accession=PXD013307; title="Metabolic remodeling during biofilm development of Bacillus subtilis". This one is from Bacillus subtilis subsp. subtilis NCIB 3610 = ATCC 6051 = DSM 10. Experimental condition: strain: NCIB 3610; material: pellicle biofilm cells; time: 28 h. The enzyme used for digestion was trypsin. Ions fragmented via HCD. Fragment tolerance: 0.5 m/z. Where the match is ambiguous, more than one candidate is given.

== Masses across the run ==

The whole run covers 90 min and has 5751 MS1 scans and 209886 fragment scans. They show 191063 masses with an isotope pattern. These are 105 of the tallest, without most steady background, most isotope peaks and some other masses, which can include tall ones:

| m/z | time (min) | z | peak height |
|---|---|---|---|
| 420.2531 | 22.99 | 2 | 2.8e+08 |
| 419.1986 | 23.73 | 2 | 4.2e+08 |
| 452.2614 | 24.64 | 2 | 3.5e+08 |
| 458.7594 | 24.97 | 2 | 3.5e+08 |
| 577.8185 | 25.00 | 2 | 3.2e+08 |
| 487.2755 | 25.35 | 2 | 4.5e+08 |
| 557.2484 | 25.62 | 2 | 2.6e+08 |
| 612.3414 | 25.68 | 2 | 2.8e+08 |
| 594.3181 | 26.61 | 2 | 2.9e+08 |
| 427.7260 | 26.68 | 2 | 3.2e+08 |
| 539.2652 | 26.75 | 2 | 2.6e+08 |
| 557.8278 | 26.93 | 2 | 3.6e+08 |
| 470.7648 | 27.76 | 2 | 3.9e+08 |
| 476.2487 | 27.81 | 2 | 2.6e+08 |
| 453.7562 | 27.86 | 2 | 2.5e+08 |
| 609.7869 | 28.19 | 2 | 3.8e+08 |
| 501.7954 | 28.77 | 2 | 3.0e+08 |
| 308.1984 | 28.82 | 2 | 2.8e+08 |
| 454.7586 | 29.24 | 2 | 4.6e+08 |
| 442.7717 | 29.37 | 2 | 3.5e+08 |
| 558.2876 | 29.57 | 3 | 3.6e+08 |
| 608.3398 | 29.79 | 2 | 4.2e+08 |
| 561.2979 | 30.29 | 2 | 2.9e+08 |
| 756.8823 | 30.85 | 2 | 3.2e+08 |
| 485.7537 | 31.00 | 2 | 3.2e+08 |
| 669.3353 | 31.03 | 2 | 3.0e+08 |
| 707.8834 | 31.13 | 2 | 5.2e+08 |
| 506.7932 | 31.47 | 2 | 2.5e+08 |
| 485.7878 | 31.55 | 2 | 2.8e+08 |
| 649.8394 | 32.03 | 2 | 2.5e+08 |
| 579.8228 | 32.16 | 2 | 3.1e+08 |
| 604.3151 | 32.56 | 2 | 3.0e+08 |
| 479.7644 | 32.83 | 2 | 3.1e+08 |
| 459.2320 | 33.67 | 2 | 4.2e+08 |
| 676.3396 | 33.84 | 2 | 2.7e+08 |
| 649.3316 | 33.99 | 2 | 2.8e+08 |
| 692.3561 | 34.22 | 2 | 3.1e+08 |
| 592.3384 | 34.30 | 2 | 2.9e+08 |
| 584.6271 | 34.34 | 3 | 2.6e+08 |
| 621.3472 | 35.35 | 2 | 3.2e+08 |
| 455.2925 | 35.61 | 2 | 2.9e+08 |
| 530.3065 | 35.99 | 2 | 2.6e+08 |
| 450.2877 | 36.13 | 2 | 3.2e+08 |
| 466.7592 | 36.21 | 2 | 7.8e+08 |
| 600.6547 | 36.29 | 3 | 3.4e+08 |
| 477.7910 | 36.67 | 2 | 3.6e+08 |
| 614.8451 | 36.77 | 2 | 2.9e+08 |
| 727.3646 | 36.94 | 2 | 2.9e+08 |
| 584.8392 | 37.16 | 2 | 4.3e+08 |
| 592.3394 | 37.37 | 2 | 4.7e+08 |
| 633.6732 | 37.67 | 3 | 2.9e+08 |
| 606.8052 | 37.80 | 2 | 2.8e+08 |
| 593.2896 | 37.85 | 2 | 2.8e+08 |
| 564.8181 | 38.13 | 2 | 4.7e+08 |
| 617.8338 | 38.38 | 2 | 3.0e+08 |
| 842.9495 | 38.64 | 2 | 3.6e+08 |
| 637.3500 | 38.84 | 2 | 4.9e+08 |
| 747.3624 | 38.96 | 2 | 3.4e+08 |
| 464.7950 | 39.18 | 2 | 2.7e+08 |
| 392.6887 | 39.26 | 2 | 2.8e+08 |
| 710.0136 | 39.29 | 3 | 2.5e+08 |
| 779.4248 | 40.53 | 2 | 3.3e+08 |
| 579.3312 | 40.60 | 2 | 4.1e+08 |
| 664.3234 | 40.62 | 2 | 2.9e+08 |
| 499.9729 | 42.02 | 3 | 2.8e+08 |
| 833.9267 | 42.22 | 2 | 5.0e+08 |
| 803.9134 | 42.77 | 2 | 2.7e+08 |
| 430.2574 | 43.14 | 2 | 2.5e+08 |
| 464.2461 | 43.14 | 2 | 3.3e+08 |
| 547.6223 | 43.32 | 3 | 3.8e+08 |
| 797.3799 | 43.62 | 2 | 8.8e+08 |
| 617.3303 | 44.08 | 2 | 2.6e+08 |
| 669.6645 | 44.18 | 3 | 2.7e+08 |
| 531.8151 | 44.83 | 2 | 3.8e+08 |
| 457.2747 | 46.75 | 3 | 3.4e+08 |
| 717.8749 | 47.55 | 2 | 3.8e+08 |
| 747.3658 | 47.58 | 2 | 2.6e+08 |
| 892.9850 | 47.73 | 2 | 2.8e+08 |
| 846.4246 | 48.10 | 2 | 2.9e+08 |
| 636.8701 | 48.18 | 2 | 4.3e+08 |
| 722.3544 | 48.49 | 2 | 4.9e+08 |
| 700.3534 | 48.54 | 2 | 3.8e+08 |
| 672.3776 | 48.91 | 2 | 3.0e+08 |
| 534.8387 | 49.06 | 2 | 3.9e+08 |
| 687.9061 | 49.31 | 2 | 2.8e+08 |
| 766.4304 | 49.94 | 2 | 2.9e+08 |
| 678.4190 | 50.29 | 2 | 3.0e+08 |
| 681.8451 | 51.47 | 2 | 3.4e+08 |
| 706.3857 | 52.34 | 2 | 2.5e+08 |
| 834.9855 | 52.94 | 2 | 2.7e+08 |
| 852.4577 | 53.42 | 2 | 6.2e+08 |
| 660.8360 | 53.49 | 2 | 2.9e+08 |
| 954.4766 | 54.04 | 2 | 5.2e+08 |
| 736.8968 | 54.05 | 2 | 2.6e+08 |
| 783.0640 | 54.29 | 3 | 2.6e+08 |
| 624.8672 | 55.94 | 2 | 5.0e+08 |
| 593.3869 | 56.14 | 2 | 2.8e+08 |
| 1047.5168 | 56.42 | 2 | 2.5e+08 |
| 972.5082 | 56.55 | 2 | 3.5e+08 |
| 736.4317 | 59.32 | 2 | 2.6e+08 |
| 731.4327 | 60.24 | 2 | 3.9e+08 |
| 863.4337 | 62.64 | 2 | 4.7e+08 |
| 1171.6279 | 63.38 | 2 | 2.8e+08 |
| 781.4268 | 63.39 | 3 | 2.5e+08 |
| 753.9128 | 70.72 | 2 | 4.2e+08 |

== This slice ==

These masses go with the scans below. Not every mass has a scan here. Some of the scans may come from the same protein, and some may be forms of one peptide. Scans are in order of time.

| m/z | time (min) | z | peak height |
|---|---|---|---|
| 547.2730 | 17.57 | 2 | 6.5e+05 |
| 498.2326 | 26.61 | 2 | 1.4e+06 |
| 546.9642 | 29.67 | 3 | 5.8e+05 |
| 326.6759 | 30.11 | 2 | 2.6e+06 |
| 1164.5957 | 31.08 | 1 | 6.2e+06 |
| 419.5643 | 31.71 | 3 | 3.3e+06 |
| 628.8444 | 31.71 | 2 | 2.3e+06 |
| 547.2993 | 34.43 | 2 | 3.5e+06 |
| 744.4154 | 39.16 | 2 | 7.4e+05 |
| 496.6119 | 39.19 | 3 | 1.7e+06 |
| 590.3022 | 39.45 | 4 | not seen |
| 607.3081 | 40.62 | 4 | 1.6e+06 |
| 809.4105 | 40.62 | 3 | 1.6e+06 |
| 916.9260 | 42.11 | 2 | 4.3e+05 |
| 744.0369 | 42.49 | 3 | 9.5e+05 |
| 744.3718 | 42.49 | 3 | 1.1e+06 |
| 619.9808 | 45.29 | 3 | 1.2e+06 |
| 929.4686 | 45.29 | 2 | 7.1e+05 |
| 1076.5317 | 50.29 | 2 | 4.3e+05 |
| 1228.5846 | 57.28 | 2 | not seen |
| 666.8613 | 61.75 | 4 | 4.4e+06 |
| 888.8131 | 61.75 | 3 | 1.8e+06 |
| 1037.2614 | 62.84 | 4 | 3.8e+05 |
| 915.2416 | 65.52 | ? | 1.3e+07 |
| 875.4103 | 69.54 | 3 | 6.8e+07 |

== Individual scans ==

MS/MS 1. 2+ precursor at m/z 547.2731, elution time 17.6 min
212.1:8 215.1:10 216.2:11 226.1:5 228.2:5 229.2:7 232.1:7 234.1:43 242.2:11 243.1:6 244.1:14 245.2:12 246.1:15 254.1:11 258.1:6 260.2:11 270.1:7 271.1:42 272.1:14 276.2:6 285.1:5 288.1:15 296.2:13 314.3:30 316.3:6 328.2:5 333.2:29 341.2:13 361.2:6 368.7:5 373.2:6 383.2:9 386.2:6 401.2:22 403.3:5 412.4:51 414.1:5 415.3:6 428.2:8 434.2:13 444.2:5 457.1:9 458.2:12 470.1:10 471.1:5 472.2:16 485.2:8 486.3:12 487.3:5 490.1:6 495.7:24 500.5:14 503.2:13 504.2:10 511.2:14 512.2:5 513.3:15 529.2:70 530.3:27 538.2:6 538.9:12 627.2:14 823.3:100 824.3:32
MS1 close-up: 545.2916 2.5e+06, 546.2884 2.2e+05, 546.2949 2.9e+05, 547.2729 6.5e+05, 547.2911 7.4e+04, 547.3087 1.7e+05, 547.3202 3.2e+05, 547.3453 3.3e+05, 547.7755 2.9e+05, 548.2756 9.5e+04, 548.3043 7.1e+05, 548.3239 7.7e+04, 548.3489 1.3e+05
Putative peptide: NGVPVHEEGR
Est. probability: 99%
Other contenders: n/a
From: Bis(5'-nucleosyl)-tetraphosphatase PrpE [asymmetrical] (prpE, O31614)
Marked peaks:
ion	m/z
y(2)-NH3	215.1
y(2)	232.1
b(3)-NH3	254.1
b(3)	271.1
y(5)++	314.3
y(3)	361.2
y(7)++	412.4
y(4)-H2O	472.2
y(4)	490.1
p-H2O++	538.2
y(5)	627.2
y(7)	823.3
y(7) isotope	824.3

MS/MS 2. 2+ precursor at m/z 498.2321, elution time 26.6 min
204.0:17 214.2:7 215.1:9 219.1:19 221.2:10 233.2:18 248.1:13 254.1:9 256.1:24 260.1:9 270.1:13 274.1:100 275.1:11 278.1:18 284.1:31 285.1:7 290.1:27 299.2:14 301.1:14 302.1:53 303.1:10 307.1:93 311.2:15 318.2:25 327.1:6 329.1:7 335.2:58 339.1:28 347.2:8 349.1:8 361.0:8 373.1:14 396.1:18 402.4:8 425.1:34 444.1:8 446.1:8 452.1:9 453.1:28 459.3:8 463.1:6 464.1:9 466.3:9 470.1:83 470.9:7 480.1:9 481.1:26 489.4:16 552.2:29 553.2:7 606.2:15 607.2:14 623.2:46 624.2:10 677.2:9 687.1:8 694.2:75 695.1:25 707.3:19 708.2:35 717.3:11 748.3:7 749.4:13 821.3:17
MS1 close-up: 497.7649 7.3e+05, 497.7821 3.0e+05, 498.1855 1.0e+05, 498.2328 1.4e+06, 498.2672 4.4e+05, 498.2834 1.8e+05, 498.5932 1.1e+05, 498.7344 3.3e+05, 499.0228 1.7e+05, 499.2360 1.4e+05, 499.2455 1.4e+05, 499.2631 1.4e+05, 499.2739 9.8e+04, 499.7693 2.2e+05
Putative peptide: DWAAAYNGK
Est. probability: 90%
Other contenders: n/a
From: Bis(5'-nucleosyl)-tetraphosphatase PrpE [asymmetrical] (prpE, O31614)
Marked peaks:
ion	m/z
y(2)	204.0
a(2)	274.1
b(2)-H2O	284.1
b(2)	302.1
y(3)	318.2
b(3)	373.1
b(4)	444.1
y(4)-H2O	463.1
y(4)-NH3	464.1
y(4)	481.1
p-H2O++	489.4
y(5)	552.2
y(5) isotope	553.2
y(6)-NH3	606.2
y(6)	623.2
y(6) isotope	624.2
y(7)-NH3	677.2
y(7)	694.2
y(7) isotope	695.1

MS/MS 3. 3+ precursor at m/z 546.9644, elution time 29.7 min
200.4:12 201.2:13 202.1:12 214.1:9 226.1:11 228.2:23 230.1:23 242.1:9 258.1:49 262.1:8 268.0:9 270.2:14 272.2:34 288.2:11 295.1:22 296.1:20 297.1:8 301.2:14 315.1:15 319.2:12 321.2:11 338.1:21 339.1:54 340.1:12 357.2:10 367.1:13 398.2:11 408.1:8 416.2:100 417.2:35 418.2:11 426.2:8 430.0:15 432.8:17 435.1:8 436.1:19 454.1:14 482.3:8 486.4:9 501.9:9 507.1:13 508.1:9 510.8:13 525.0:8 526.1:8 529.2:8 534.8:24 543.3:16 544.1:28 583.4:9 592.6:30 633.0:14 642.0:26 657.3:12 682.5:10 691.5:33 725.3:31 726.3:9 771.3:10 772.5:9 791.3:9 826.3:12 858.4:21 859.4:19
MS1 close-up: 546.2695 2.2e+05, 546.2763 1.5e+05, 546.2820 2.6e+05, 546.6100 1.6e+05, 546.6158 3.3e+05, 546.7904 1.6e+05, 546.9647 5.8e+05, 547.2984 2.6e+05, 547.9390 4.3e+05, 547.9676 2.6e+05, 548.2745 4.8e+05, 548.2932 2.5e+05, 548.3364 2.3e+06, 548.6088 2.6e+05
Putative peptide: AWVVYGHTPVKEPR
Est. probability: 99%
Other contenders: n/a
From: Bis(5'-nucleosyl)-tetraphosphatase PrpE [asymmetrical] (prpE, O31614)
Marked peaks:
ion	m/z
a(2)	230.1
b(2)	258.1
y(2)	272.2
b(3)-H2O or b(6)++	339.1
b(3)	357.2
y(8)++	482.3
y(9)++	510.8
y(4)	529.2
y(10)++	592.6
y(11)++	642.0
y(12)++	691.5
y(6)	725.3
y(6) isotope	726.3

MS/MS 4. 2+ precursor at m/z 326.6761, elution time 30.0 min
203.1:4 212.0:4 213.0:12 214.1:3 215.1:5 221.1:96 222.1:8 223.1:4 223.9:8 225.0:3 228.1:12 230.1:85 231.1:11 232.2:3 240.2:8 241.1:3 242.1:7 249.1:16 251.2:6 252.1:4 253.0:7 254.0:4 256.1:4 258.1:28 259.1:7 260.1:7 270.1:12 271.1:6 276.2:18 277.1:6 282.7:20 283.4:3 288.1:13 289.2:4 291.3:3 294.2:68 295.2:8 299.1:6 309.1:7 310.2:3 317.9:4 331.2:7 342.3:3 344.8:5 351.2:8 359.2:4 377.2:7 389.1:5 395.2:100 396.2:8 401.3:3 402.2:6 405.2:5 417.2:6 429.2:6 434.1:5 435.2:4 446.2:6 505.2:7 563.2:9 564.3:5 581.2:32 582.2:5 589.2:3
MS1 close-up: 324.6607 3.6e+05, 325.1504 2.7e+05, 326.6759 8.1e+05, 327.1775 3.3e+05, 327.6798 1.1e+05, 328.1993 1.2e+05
Putative peptide: none found

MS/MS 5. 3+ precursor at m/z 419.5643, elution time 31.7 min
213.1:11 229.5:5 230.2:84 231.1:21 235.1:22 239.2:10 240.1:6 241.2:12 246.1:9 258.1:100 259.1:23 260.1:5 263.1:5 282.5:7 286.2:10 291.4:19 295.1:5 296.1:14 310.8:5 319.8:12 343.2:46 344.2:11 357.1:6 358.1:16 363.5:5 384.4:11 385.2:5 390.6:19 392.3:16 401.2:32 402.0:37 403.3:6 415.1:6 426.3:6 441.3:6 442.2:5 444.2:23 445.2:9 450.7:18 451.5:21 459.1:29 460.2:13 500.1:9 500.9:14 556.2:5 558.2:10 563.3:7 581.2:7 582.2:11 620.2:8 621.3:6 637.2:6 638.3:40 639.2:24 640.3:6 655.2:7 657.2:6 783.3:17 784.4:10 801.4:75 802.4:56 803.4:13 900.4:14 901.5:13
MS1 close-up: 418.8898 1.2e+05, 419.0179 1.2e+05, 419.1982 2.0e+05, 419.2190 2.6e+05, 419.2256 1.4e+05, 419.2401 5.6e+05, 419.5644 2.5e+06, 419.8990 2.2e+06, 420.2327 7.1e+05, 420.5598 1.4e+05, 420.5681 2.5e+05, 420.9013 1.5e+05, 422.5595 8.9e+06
Against scan 3, the neutral mass is about 382.20 Da lighter. Recurring here: that scan's b(2) and b(3). Shifted by that mass, divided by the ion's charge: that scan's y(6) to 343.2 (y(3) here), y(8)++ to 291.4 (y(5)++ here), y(9)++ to 319.8 (y(6)++ here), y(10)++ to 401.2 (y(7)++ here), y(11)++ to 450.7 (y(8)++ here).
Putative peptide: AWVVYGHTPVK
Est. probability: 99%
Other contenders: n/a
From: Bis(5'-nucleosyl)-tetraphosphatase PrpE [asymmetrical] (prpE, O31614)
Marked peaks:
ion	m/z
a(2)	230.2
y(2)	246.1
b(2)	258.1
y(5)++	291.4
y(6)++	319.8
y(3)	343.2
b(3)	357.1
y(7)++	401.2
y(4)-H2O	426.3
y(4)	444.2
y(4) isotope	445.2
y(8)++	450.7
y(9)++	500.1
y(5)-H2O	563.3
y(5)	581.2
y(6)	638.3
y(7)	801.4
y(8)	900.4

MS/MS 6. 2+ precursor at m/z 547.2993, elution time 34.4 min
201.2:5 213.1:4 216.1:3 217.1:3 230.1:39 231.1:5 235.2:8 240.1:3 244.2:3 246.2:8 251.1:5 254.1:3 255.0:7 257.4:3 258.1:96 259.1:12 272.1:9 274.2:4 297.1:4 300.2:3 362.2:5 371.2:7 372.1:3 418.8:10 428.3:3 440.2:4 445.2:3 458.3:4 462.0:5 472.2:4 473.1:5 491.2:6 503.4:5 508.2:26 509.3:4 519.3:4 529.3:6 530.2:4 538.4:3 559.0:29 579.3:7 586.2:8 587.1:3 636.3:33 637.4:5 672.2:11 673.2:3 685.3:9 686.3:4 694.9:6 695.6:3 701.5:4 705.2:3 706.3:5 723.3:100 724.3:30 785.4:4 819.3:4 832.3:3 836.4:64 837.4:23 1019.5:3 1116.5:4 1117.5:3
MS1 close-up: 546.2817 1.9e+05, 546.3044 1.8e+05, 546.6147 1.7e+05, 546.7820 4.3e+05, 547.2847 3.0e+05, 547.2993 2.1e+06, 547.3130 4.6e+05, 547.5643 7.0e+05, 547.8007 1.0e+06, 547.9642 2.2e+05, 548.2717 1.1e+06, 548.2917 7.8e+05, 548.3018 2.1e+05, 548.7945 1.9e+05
Putative peptide: unassigned

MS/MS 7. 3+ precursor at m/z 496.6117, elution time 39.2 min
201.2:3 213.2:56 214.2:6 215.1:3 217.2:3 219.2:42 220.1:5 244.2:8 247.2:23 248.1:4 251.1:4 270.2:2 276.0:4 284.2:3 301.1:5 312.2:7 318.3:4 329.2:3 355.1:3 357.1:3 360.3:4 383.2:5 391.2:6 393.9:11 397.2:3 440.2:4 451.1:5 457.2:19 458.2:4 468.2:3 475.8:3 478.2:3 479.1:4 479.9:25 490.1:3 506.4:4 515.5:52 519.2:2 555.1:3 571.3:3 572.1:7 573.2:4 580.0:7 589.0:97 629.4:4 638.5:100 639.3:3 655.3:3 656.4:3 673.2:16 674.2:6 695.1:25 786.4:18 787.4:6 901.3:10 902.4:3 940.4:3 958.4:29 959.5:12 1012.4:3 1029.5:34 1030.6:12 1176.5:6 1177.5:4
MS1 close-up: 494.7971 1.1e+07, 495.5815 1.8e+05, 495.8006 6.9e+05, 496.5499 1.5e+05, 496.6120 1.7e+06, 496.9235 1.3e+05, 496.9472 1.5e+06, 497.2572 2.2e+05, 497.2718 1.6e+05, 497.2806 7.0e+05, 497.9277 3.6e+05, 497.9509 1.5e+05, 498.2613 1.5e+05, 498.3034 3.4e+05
Putative peptide: VLVFAGDLTDRGPK
Est. probability: 99%
Other contenders: n/a
From: Bis(5'-nucleosyl)-tetraphosphatase PrpE [asymmetrical] (prpE, O31614)
Marked peaks:
ion	m/z
b(2)	213.2
y(2)	244.2
y(3)	301.1
b(3)	312.2
y(7)++	393.9
y(4)-NH3	440.2
y(8)++	451.1
y(4)	457.2
y(4) isotope	458.2
y(9)++	479.9
y(10)++	515.5
y(11)++	589.0
y(12)++	638.5
y(6)-H2O	655.3
y(6)	673.2
y(6) isotope	674.2
y(13)++	695.1
y(7)	786.4
y(7) isotope	787.4
y(8)	901.3
y(8) isotope	902.4
y(9)	958.4
y(9) isotope	959.5
y(10)-NH3	1012.4
y(10)	1029.5
y(10) isotope	1030.6
y(11)	1176.5
y(11) isotope	1177.5

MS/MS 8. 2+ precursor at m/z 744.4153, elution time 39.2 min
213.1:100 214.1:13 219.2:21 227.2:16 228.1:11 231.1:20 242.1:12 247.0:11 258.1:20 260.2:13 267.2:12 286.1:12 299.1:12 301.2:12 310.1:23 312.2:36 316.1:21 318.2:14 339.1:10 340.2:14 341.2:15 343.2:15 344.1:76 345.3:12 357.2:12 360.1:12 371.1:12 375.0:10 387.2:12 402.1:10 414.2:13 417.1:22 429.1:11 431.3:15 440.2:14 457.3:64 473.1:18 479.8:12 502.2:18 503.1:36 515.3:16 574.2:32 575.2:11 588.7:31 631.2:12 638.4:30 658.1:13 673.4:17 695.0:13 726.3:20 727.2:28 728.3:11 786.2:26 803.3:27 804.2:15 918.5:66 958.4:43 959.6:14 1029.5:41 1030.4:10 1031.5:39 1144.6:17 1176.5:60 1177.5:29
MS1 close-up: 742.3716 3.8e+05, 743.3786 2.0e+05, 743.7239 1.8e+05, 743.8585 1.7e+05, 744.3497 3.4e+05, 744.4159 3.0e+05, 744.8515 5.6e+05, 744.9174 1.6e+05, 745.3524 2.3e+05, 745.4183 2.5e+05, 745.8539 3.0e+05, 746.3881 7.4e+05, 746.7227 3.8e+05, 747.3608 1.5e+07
Same neutral mass as scan 7, in a different charge state and at about the same time. Recurring here: that scan's y(9), y(9)++, y(10), y(10)++, y(11), y(11)++, y(12)++ and y(13)++.
Putative peptide: VLVFAGDLTDRGPK
Est. probability: 99%
Other contenders: n/a
From: Bis(5'-nucleosyl)-tetraphosphatase PrpE [asymmetrical] (prpE, O31614)
Marked peaks:
ion	m/z
b(2)	213.1
y(3)	301.2
b(3)	312.2
a(4)	431.3
y(4)-NH3	440.2
y(4)	457.3
y(9)++	479.8
y(10)++	515.3
y(11)++	588.7
y(12)++	638.4
y(6)	673.4
y(13)++	695.0
y(9)	958.4
y(10)	1029.5
y(10) isotope	1030.4
b(10)	1031.5
y(11)	1176.5
y(11) isotope	1177.5

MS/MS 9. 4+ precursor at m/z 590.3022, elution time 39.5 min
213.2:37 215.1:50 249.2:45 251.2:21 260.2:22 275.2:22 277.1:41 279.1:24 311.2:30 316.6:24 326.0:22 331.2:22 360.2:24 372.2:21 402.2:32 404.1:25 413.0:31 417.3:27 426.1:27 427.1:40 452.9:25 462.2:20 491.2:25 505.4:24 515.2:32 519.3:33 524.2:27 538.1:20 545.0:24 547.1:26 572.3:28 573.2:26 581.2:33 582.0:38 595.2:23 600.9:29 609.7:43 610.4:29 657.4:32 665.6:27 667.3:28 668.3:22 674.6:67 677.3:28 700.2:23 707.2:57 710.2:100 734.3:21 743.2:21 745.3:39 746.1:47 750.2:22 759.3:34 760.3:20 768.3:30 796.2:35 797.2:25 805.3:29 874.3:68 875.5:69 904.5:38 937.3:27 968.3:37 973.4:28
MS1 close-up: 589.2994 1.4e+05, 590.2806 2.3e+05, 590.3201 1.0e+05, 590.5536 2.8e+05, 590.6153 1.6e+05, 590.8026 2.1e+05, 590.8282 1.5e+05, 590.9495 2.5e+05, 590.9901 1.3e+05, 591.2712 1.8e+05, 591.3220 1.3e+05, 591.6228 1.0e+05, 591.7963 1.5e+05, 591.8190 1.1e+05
Putative peptide: VMHGLETTAAELEELSKDEKK
Est. probability: 99%
Other contenders: n/a
From: Bis(5'-nucleosyl)-tetraphosphatase PrpE [asymmetrical] (prpE, O31614)
Marked peaks:
ion	m/z
b(4)++ or b(2)-H2O	213.2
y(4)++	260.2
y(2)	275.2
y(3)	404.1
y(4)	519.3
b(5)	538.1
y(10)++	609.7
b(6)	667.3
y(11)++	674.6
y(12)++ or y(19)+++	710.2
y(6)	734.3
y(13)++	745.3
b(7)	768.3
y(14)++	796.2

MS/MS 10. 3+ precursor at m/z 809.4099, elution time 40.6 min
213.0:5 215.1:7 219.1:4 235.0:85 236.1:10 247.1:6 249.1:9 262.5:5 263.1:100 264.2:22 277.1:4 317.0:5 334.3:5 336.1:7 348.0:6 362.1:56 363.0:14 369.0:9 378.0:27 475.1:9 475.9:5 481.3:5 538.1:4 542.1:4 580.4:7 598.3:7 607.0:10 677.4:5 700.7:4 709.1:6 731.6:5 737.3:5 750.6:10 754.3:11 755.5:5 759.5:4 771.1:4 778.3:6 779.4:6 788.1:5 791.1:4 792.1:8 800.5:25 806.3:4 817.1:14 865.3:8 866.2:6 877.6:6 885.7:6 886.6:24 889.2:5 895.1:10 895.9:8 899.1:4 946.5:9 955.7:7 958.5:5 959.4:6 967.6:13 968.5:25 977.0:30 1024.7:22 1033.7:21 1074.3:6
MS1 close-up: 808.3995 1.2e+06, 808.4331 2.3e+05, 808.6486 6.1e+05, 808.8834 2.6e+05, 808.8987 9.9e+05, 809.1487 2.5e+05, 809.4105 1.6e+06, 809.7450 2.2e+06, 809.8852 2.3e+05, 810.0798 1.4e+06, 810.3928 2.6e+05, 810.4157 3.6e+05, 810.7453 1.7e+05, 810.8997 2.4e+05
Putative peptide: DFVLYGDVTGETYPDGRPIRR
Est. probability: 90%
Other contenders: n/a
From: Bis(5'-nucleosyl)-tetraphosphatase PrpE [asymmetrical] (prpE, O31614)
Marked peaks:
ion	m/z
a(2)	235.0
b(2)	263.1
b(3)	362.1
b(3) isotope	363.0
y(6)++	378.0
b(4)	475.1
y(10)-H2O++	607.0
y(12)++	709.1
y(6)	754.3
y(6) isotope	755.5
y(13)++	759.5
b(14)++	779.4
b(16)++	865.3
y(16)++	895.1
y(17)-H2O++	967.6
y(17)++	977.0

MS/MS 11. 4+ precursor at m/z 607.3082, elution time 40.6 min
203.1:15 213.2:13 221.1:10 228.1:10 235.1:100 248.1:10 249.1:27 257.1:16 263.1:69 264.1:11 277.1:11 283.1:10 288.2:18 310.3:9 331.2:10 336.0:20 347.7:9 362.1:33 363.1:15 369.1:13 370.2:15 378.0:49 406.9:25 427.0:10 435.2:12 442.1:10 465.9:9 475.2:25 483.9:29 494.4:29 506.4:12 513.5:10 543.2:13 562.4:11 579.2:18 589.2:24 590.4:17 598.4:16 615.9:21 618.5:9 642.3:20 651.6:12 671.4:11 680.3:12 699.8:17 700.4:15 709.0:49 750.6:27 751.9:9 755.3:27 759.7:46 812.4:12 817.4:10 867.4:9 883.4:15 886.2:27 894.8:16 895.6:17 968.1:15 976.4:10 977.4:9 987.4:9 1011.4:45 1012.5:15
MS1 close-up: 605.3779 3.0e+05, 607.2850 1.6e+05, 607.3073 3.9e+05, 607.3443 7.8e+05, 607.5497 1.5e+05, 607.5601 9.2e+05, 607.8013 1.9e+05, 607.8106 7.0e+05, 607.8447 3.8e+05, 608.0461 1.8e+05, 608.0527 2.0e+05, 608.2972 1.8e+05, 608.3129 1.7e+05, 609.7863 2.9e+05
Same neutral mass as scan 10, in a different charge state and at about the same time. Recurring here: that scan's b(2), b(3), b(4), y(6)++, y(12)++ and y(13)++.
Putative peptide: DFVLYGDVTGETYPDGRPIRR
Est. probability: 99%
Other contenders: n/a
From: Bis(5'-nucleosyl)-tetraphosphatase PrpE [asymmetrical] (prpE, O31614)
Marked peaks:
ion	m/z
a(2)	235.1
b(2)	263.1
y(2)	331.2
b(3)	362.1
y(6)++	378.0
b(4)	475.2
y(10)++	615.9
y(11)++ or y(5)-NH3	680.3
y(12)++	709.0
y(13)++	759.7
y(17)++	976.4

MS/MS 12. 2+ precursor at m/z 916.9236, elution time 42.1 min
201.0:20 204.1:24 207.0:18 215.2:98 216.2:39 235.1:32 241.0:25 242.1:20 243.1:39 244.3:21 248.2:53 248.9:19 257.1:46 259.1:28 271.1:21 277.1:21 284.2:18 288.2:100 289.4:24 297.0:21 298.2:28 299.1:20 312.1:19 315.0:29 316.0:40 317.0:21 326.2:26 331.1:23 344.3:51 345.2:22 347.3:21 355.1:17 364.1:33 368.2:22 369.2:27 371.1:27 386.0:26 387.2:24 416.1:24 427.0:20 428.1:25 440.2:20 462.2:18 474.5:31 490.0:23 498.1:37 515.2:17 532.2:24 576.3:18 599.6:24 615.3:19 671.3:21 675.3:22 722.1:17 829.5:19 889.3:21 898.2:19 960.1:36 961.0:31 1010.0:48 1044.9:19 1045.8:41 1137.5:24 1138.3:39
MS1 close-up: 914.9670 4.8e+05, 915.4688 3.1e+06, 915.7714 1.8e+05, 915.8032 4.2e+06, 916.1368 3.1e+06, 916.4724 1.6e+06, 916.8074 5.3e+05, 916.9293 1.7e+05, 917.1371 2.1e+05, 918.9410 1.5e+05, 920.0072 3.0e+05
Putative peptide: no peptide assigned

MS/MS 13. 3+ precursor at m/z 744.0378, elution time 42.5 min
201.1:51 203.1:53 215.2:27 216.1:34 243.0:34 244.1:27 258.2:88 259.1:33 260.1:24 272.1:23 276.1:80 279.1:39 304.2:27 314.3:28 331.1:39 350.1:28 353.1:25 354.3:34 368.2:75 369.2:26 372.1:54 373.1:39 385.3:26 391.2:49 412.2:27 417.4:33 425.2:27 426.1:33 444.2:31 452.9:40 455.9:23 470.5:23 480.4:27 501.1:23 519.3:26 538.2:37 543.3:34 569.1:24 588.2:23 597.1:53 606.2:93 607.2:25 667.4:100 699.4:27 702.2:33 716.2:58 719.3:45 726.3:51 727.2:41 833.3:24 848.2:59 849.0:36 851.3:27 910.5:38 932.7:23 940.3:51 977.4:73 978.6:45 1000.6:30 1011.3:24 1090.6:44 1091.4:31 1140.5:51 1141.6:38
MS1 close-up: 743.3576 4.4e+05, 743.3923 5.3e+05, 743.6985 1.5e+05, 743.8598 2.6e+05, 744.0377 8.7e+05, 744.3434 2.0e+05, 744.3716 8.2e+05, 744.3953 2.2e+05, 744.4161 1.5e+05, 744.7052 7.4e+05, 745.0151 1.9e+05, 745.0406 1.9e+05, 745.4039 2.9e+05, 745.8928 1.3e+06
Against scan 9, this peptide measures about 128.09 Da lighter. Recurring here: scan 9's b(5). Shifted by that mass: that scan's y(3) to 276.1 (y(2) here), y(4) to 391.2 (y(3) here), y(6) to 606.2 (y(5) here).
Putative peptide: VMHGLETTAAELEELSKDEK
Est. probability: 99%
Other contenders: n/a
From: Bis(5'-nucleosyl)-tetraphosphatase PrpE [asymmetrical] (prpE, O31614)
Marked peaks:
ion	m/z
a(2)	203.1
y(2)	276.1
b(3)-H2O	350.1
b(3)	368.2
b(3) isotope	369.2
y(3)	391.2
b(4)	425.2
y(4)-H2O	501.1
y(4)	519.3
b(5)	538.2
y(5)-H2O	588.2
y(5)	606.2
y(5) isotope	607.2
b(6) or y(18)+++	667.4
y(6)	719.3
y(7)	848.2
b(8)-H2O	851.3
b(9)	940.3
y(8)	977.4
y(18)++	1000.6
b(10)	1011.3
y(9)	1090.6
y(9) isotope	1091.4
b(11)	1140.5
b(11) isotope	1141.6

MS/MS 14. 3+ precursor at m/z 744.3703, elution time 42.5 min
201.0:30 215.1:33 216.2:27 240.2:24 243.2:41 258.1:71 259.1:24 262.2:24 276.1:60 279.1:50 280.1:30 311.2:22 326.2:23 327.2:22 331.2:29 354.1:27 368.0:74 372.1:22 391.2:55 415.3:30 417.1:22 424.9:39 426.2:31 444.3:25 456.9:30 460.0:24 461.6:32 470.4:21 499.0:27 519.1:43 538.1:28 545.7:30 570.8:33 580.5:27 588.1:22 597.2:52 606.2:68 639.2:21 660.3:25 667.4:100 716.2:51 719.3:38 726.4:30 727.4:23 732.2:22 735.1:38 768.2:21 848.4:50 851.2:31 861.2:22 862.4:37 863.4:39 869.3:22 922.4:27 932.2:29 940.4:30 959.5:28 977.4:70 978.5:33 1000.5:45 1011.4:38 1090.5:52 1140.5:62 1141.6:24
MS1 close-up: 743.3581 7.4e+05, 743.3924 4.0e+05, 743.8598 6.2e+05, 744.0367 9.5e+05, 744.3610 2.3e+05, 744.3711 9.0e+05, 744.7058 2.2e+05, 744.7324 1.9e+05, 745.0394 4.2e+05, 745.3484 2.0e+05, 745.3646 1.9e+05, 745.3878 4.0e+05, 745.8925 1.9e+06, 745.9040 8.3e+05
Putative peptide: VMHGLETTAAELEELSKDEK selected as M+1
Est. probability: 99%
Other contenders: n/a
From: Bis(5'-nucleosyl)-tetraphosphatase PrpE [asymmetrical] (prpE, O31614)
Marked peaks:
ion	m/z
y(2)	276.1
b(3)	368.0
y(3)	391.2
y(4)	519.1
b(5)	538.1
b(11)++	570.8
y(5)	606.2
a(6)	639.2
b(6) or y(18)+++	667.4
y(6)	719.3
y(13)++	732.2
b(7)	768.2
y(7)	848.4
b(8)	869.3
b(9)-H2O	922.4
y(17)++	932.2
b(9)	940.4
y(8)-H2O	959.5
y(8)	977.4
y(8) isotope	978.5
y(18)++	1000.5
b(10)	1011.4
y(9)	1090.5
b(11)	1140.5
b(11) isotope	1141.6

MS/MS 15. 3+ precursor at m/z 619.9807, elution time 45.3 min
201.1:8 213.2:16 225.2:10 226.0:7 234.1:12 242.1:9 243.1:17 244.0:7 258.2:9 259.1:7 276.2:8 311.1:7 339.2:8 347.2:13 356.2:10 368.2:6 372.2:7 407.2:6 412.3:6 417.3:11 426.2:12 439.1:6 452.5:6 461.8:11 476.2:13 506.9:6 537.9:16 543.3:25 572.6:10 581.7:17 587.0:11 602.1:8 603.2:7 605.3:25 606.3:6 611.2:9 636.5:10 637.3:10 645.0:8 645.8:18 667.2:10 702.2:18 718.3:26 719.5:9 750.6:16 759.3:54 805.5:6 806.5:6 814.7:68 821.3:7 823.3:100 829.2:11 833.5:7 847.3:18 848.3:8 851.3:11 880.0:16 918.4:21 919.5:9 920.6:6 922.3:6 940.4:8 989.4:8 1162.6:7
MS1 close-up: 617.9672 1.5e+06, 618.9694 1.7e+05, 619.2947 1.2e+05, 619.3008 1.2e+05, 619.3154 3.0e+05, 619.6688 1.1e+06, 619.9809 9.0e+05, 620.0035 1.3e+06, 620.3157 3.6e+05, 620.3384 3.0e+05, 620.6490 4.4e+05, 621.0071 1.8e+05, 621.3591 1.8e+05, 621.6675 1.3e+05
Relative to scan 13, the neutral mass is about 372.17 Da lighter. The peaks in common include that scan's b(3) and b(9). Moved by the same mass: scan 13's y(5) to 234.1 (y(2) here), y(6) to 347.2 (y(3) here), y(7) to 476.2 (y(4) here), y(8) to 605.3 (y(5) here), y(9) to 718.3 (y(6) here).
Putative peptide: VMHGLETTAAELEELSK
Est. probability: 99%
Other contenders: n/a
From: Bis(5'-nucleosyl)-tetraphosphatase PrpE [asymmetrical] (prpE, O31614)
Marked peaks:
ion	m/z
b(4)++	213.2
y(2)	234.1
y(3)	347.2
b(3)	368.2
b(8)-H2O++	426.2
b(9)-H2O++	461.8
y(4)	476.2
y(15)+++	543.3
y(5)	605.3
y(5) isotope	606.3
b(6)	667.2
y(6)	718.3
y(6) isotope	719.5
y(15)-H2O++	805.5
y(15)++	814.7
y(7)	847.3
y(7) isotope	848.3
y(16)++	880.0
y(8)	918.4
y(8) isotope	919.5
b(9)-H2O	922.3
b(9)	940.4
y(9)	989.4

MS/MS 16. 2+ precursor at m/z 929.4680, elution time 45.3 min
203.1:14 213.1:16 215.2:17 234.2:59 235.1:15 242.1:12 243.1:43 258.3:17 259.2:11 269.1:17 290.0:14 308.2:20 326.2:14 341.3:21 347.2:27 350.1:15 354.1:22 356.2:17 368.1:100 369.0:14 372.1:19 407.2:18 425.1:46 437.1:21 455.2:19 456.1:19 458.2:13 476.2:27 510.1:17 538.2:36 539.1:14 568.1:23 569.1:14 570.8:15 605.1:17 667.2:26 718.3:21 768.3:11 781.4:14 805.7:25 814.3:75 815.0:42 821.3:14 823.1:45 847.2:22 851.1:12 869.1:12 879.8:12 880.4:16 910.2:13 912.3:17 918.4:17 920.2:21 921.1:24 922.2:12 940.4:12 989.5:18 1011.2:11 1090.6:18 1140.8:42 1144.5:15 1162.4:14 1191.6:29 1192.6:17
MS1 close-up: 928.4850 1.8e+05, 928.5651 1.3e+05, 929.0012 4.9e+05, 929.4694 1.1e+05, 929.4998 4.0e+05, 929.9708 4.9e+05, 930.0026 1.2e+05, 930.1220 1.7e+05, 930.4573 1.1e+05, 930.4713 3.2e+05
The same neutral mass as scan 15, at another charge and at about the same time. The peaks in common include scan 15's y(3), y(4), y(5), y(6), y(7), y(8), y(9) and y(15)++.
Putative peptide: VMHGLETTAAELEELSK
Est. probability: 99%
Other contenders: n/a
From: Bis(5'-nucleosyl)-tetraphosphatase PrpE [asymmetrical] (prpE, O31614)
Marked peaks:
ion	m/z
a(2)	203.1
b(2)-H2O	213.1
y(2)	234.2
y(3)	347.2
b(3)-H2O	350.1
b(3)	368.1
b(3) isotope	369.0
b(4)-H2O	407.2
b(4)	425.1
y(4)-H2O	458.2
y(4)	476.2
a(5)	510.1
b(5)	538.2
b(5) isotope	539.1
y(5)	605.1
b(6)	667.2
y(6)	718.3
b(7)	768.3
y(15)++	814.3
y(7)	847.2
b(8)	869.1
y(8)	918.4
b(9)	940.4
y(9)	989.5
y(10)	1090.6
y(11)	1191.6
y(11) isotope	1192.6

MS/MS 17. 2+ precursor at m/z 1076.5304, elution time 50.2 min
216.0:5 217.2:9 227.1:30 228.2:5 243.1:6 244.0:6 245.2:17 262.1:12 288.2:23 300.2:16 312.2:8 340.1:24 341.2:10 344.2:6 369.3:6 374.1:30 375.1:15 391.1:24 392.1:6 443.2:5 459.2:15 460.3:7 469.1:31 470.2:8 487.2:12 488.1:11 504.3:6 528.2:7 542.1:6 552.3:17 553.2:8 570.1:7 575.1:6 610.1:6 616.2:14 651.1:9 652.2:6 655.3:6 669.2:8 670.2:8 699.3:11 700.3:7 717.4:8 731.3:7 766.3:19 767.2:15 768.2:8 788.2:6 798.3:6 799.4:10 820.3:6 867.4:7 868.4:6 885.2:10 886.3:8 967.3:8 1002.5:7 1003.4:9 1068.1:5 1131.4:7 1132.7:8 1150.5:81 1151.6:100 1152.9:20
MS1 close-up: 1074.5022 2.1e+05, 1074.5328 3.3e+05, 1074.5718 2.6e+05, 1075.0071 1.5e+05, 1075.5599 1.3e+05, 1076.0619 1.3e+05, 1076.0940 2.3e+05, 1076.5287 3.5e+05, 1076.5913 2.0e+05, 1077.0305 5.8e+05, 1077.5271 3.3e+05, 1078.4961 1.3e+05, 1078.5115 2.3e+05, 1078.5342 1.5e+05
Putative peptide: FPEIETVSVPSSLPYDESR
Est. probability: 99%
Other contenders: n/a
From: Bis(5'-nucleosyl)-tetraphosphatase PrpE [asymmetrical] (prpE, O31614)
Marked peaks:
ion	m/z
b(2)-H2O	227.1
b(2)	245.2
y(2)	262.1
b(3)	374.1
y(3)	391.1
y(3) isotope	392.1
a(4)	459.2
b(4)-H2O	469.1
b(4)-H2O isotope	470.2
b(4)	487.2
b(5)	616.2
y(5)	669.2
b(6)-H2O	699.3
b(6)	717.4
y(6)	766.3
b(7)-H2O	798.3
b(9)	1002.5
y(10)	1150.5

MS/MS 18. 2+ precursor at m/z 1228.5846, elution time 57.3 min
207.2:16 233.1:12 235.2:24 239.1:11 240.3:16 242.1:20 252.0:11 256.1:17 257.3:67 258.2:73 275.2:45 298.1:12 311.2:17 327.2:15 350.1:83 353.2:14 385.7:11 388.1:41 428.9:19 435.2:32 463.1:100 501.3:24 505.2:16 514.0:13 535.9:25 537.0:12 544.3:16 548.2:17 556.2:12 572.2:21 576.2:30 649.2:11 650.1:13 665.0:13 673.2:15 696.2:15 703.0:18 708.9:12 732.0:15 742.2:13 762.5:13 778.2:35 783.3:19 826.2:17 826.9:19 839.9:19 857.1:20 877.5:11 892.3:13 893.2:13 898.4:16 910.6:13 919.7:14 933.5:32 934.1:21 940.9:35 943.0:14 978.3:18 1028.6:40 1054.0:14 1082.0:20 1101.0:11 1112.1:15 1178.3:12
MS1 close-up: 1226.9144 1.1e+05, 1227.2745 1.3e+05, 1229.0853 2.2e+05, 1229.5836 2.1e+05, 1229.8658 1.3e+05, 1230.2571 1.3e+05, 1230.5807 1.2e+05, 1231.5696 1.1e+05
Putative peptide: AYDIISDIHGC[Carbamidomethyl]YDEMTALIQK
Est. probability: 99%
Other contenders: n/a
From: Bis(5'-nucleosyl)-tetraphosphatase PrpE [asymmetrical] (prpE, O31614)
Marked peaks:
ion	m/z
a(2)	207.2
b(2)	235.2
y(2)-H2O	257.3
y(2)	275.2
b(3)	350.1
y(3)	388.1
a(4)	435.2
b(4)	463.1
y(4)	501.3
a(5)	548.2
y(5)	572.2
b(5)	576.2
b(7)	778.2
y(13)++	783.3
y(14)++	839.9
y(8)	933.5
y(16)++	940.9
b(9)	1028.6
y(18)++	1054.0

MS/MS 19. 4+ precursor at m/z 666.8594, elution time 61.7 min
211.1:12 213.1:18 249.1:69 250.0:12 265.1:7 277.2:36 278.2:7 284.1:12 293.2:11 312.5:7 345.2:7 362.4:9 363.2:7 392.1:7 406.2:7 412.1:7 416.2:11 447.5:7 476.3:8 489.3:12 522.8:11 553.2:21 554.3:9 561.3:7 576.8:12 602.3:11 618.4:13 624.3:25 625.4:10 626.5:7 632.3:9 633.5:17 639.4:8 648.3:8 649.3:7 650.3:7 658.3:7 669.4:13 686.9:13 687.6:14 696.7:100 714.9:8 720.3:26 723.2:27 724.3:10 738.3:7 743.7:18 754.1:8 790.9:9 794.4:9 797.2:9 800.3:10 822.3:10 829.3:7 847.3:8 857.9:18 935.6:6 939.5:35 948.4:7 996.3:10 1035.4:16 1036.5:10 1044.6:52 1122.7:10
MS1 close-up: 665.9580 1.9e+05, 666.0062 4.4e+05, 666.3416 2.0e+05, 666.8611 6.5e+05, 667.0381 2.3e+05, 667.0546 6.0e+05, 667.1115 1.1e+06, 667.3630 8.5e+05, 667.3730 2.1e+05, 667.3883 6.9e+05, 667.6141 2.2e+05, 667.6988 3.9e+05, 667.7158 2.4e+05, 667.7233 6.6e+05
Putative peptide: LYETAPLYDILHNGELVVAHAGIR
Est. probability: 99%
Other contenders: n/a
From: Bis(5'-nucleosyl)-tetraphosphatase PrpE [asymmetrical] (prpE, O31614)
Marked peaks:
ion	m/z
a(2)	249.1
b(2) or y(5)++	277.2
y(6)++	312.5
y(3)	345.2
y(7)++	362.4
b(3)	406.2
y(4)	416.2
y(5)	553.2
y(5) isotope	554.3
y(12)++	618.4
y(6)	624.3
y(6) isotope	625.4
y(13)++	686.9
y(19)+++	696.7
y(20)+++	720.3
y(7)	723.2
y(7) isotope	724.3
y(8)	822.3
y(16)++	857.9
y(9)	935.6
y(17)++	939.5

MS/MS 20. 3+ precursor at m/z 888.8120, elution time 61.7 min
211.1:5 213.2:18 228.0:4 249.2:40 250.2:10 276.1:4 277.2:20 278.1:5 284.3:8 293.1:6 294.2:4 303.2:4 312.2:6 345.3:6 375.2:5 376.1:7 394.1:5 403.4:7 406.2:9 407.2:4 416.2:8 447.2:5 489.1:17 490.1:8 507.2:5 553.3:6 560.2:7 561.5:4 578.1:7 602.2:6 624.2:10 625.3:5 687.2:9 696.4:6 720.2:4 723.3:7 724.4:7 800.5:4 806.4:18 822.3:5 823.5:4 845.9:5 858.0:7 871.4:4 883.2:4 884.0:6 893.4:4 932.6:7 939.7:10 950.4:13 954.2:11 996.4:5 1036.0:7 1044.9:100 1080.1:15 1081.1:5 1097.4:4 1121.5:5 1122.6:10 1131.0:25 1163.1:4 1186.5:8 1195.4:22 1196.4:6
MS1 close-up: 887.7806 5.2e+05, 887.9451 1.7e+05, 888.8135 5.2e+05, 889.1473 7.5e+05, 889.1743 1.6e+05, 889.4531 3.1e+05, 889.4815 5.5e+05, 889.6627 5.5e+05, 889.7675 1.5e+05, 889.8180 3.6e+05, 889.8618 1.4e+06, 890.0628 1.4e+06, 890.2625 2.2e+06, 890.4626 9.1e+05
The same neutral mass as scan 19, at another charge and at about the same time. The peaks in common include scan 19's b(3), y(3), y(4), y(5), y(6), y(7) and y(13)++.
Putative peptide: LYETAPLYDILHNGELVVAHAGIR
Est. probability: 99%
Other contenders: n/a
From: Bis(5'-nucleosyl)-tetraphosphatase PrpE [asymmetrical] (prpE, O31614)
Marked peaks:
ion	m/z
a(2)	249.2
b(2)	277.2
y(3)	345.3
b(3)	406.2
y(4)	416.2
b(4)-H2O	489.1
b(4)	507.2
y(5)	553.3
b(5)-H2O	560.2
y(6)	624.2
y(6) isotope	625.3
y(13)++	687.2
y(7)	723.3

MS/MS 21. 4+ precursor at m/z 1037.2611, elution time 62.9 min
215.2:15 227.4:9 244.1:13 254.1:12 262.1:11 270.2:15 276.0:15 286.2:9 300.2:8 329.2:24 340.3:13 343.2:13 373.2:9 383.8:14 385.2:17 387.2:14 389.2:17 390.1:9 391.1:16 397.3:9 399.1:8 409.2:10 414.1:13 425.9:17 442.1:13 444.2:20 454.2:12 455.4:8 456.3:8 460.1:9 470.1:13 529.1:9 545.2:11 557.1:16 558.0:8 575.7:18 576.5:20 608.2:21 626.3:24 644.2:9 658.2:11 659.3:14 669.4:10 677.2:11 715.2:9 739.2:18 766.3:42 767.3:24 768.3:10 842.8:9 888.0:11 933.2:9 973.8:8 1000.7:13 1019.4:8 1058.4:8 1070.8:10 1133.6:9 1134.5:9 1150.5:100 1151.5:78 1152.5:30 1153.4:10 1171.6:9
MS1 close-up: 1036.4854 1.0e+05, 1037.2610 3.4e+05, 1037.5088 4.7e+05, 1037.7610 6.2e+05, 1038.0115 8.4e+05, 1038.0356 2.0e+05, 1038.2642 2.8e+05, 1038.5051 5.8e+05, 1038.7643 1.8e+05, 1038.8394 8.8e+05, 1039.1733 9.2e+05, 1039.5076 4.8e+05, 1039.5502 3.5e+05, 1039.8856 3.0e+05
Against scan 17, the neutral mass is about 1993.97 Da heavier. The peaks in common include scan 17's y(2), y(3), y(5), y(6) and y(10).
Putative peptide: TINIDTGC[Carbamidomethyl]VFGNQLTGFRFPEIETVSVPSSLPYDESR
Est. probability: 90%
Other contenders: n/a
From: Bis(5'-nucleosyl)-tetraphosphatase PrpE [asymmetrical] (prpE, O31614)
Marked peaks:
ion	m/z
b(2)	215.2
y(2)	262.1
b(3)	329.2
y(3)-H2O	373.2
y(6)++	383.8
y(3)	391.1
b(4)	442.1
b(5)	557.1
b(6)	658.2
y(5)	669.4
b(7)	715.2
y(6)	766.3
y(6) isotope	767.3
y(28)+++	1058.4
y(10)	1150.5
y(10) isotope	1151.5

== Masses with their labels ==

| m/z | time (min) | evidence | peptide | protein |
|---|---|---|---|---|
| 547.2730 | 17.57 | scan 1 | NGVPVHEEGR | prpE |
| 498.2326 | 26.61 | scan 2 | DWAAAYNGK | prpE |
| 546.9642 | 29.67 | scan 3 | AWVVYGHTPVKEPR | prpE |
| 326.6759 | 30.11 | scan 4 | unknown | - |
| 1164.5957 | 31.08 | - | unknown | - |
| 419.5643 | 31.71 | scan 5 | AWVVYGHTPVK | prpE |
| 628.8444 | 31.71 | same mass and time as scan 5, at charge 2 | AWVVYGHTPVK | prpE |
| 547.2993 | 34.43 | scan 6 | unknown | - |
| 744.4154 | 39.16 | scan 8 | VLVFAGDLTDRGPK | prpE |
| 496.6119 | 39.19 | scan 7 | VLVFAGDLTDRGPK | prpE |
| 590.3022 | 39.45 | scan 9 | VMHGLETTAAELEELSKDEKK | prpE |
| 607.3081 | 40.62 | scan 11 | DFVLYGDVTGETYPDGRPIRR | prpE |
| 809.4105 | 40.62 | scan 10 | DFVLYGDVTGETYPDGRPIRR | prpE |
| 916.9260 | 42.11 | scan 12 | unknown | - |
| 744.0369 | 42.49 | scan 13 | VMHGLETTAAELEELSKDEK | prpE |
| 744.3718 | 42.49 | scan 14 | VMHGLETTAAELEELSKDEK selected as M+1 | prpE |
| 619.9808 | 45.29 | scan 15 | VMHGLETTAAELEELSK | prpE |
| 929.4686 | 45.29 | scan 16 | VMHGLETTAAELEELSK | prpE |
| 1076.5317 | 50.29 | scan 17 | FPEIETVSVPSSLPYDESR | prpE |
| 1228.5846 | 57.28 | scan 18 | AYDIISDIHGC[Carbamidomethyl]YDEMTALIQK | prpE |
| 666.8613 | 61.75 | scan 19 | LYETAPLYDILHNGELVVAHAGIR | prpE |
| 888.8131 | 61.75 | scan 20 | LYETAPLYDILHNGELVVAHAGIR | prpE |
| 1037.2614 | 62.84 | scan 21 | TINIDTGC[Carbamidomethyl]VFGNQLTGFRFPEIETVSVPSSLPYDESR | prpE |
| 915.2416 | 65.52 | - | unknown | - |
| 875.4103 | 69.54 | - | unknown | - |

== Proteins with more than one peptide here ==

- Scans 1, 2, 3, 5, 7, 8, 9, 10, 11, 13, 14, 15, 16, 17, 18, 19, 20 and 21: 13 peptides of Bis(5'-nucleosyl)-tetraphosphatase PrpE [asymmetrical] (prpE, O31614). These scans cover residues 2-22, 29-52, 91-111, 120-143, 156-199 and 204-240 of its 244 residues.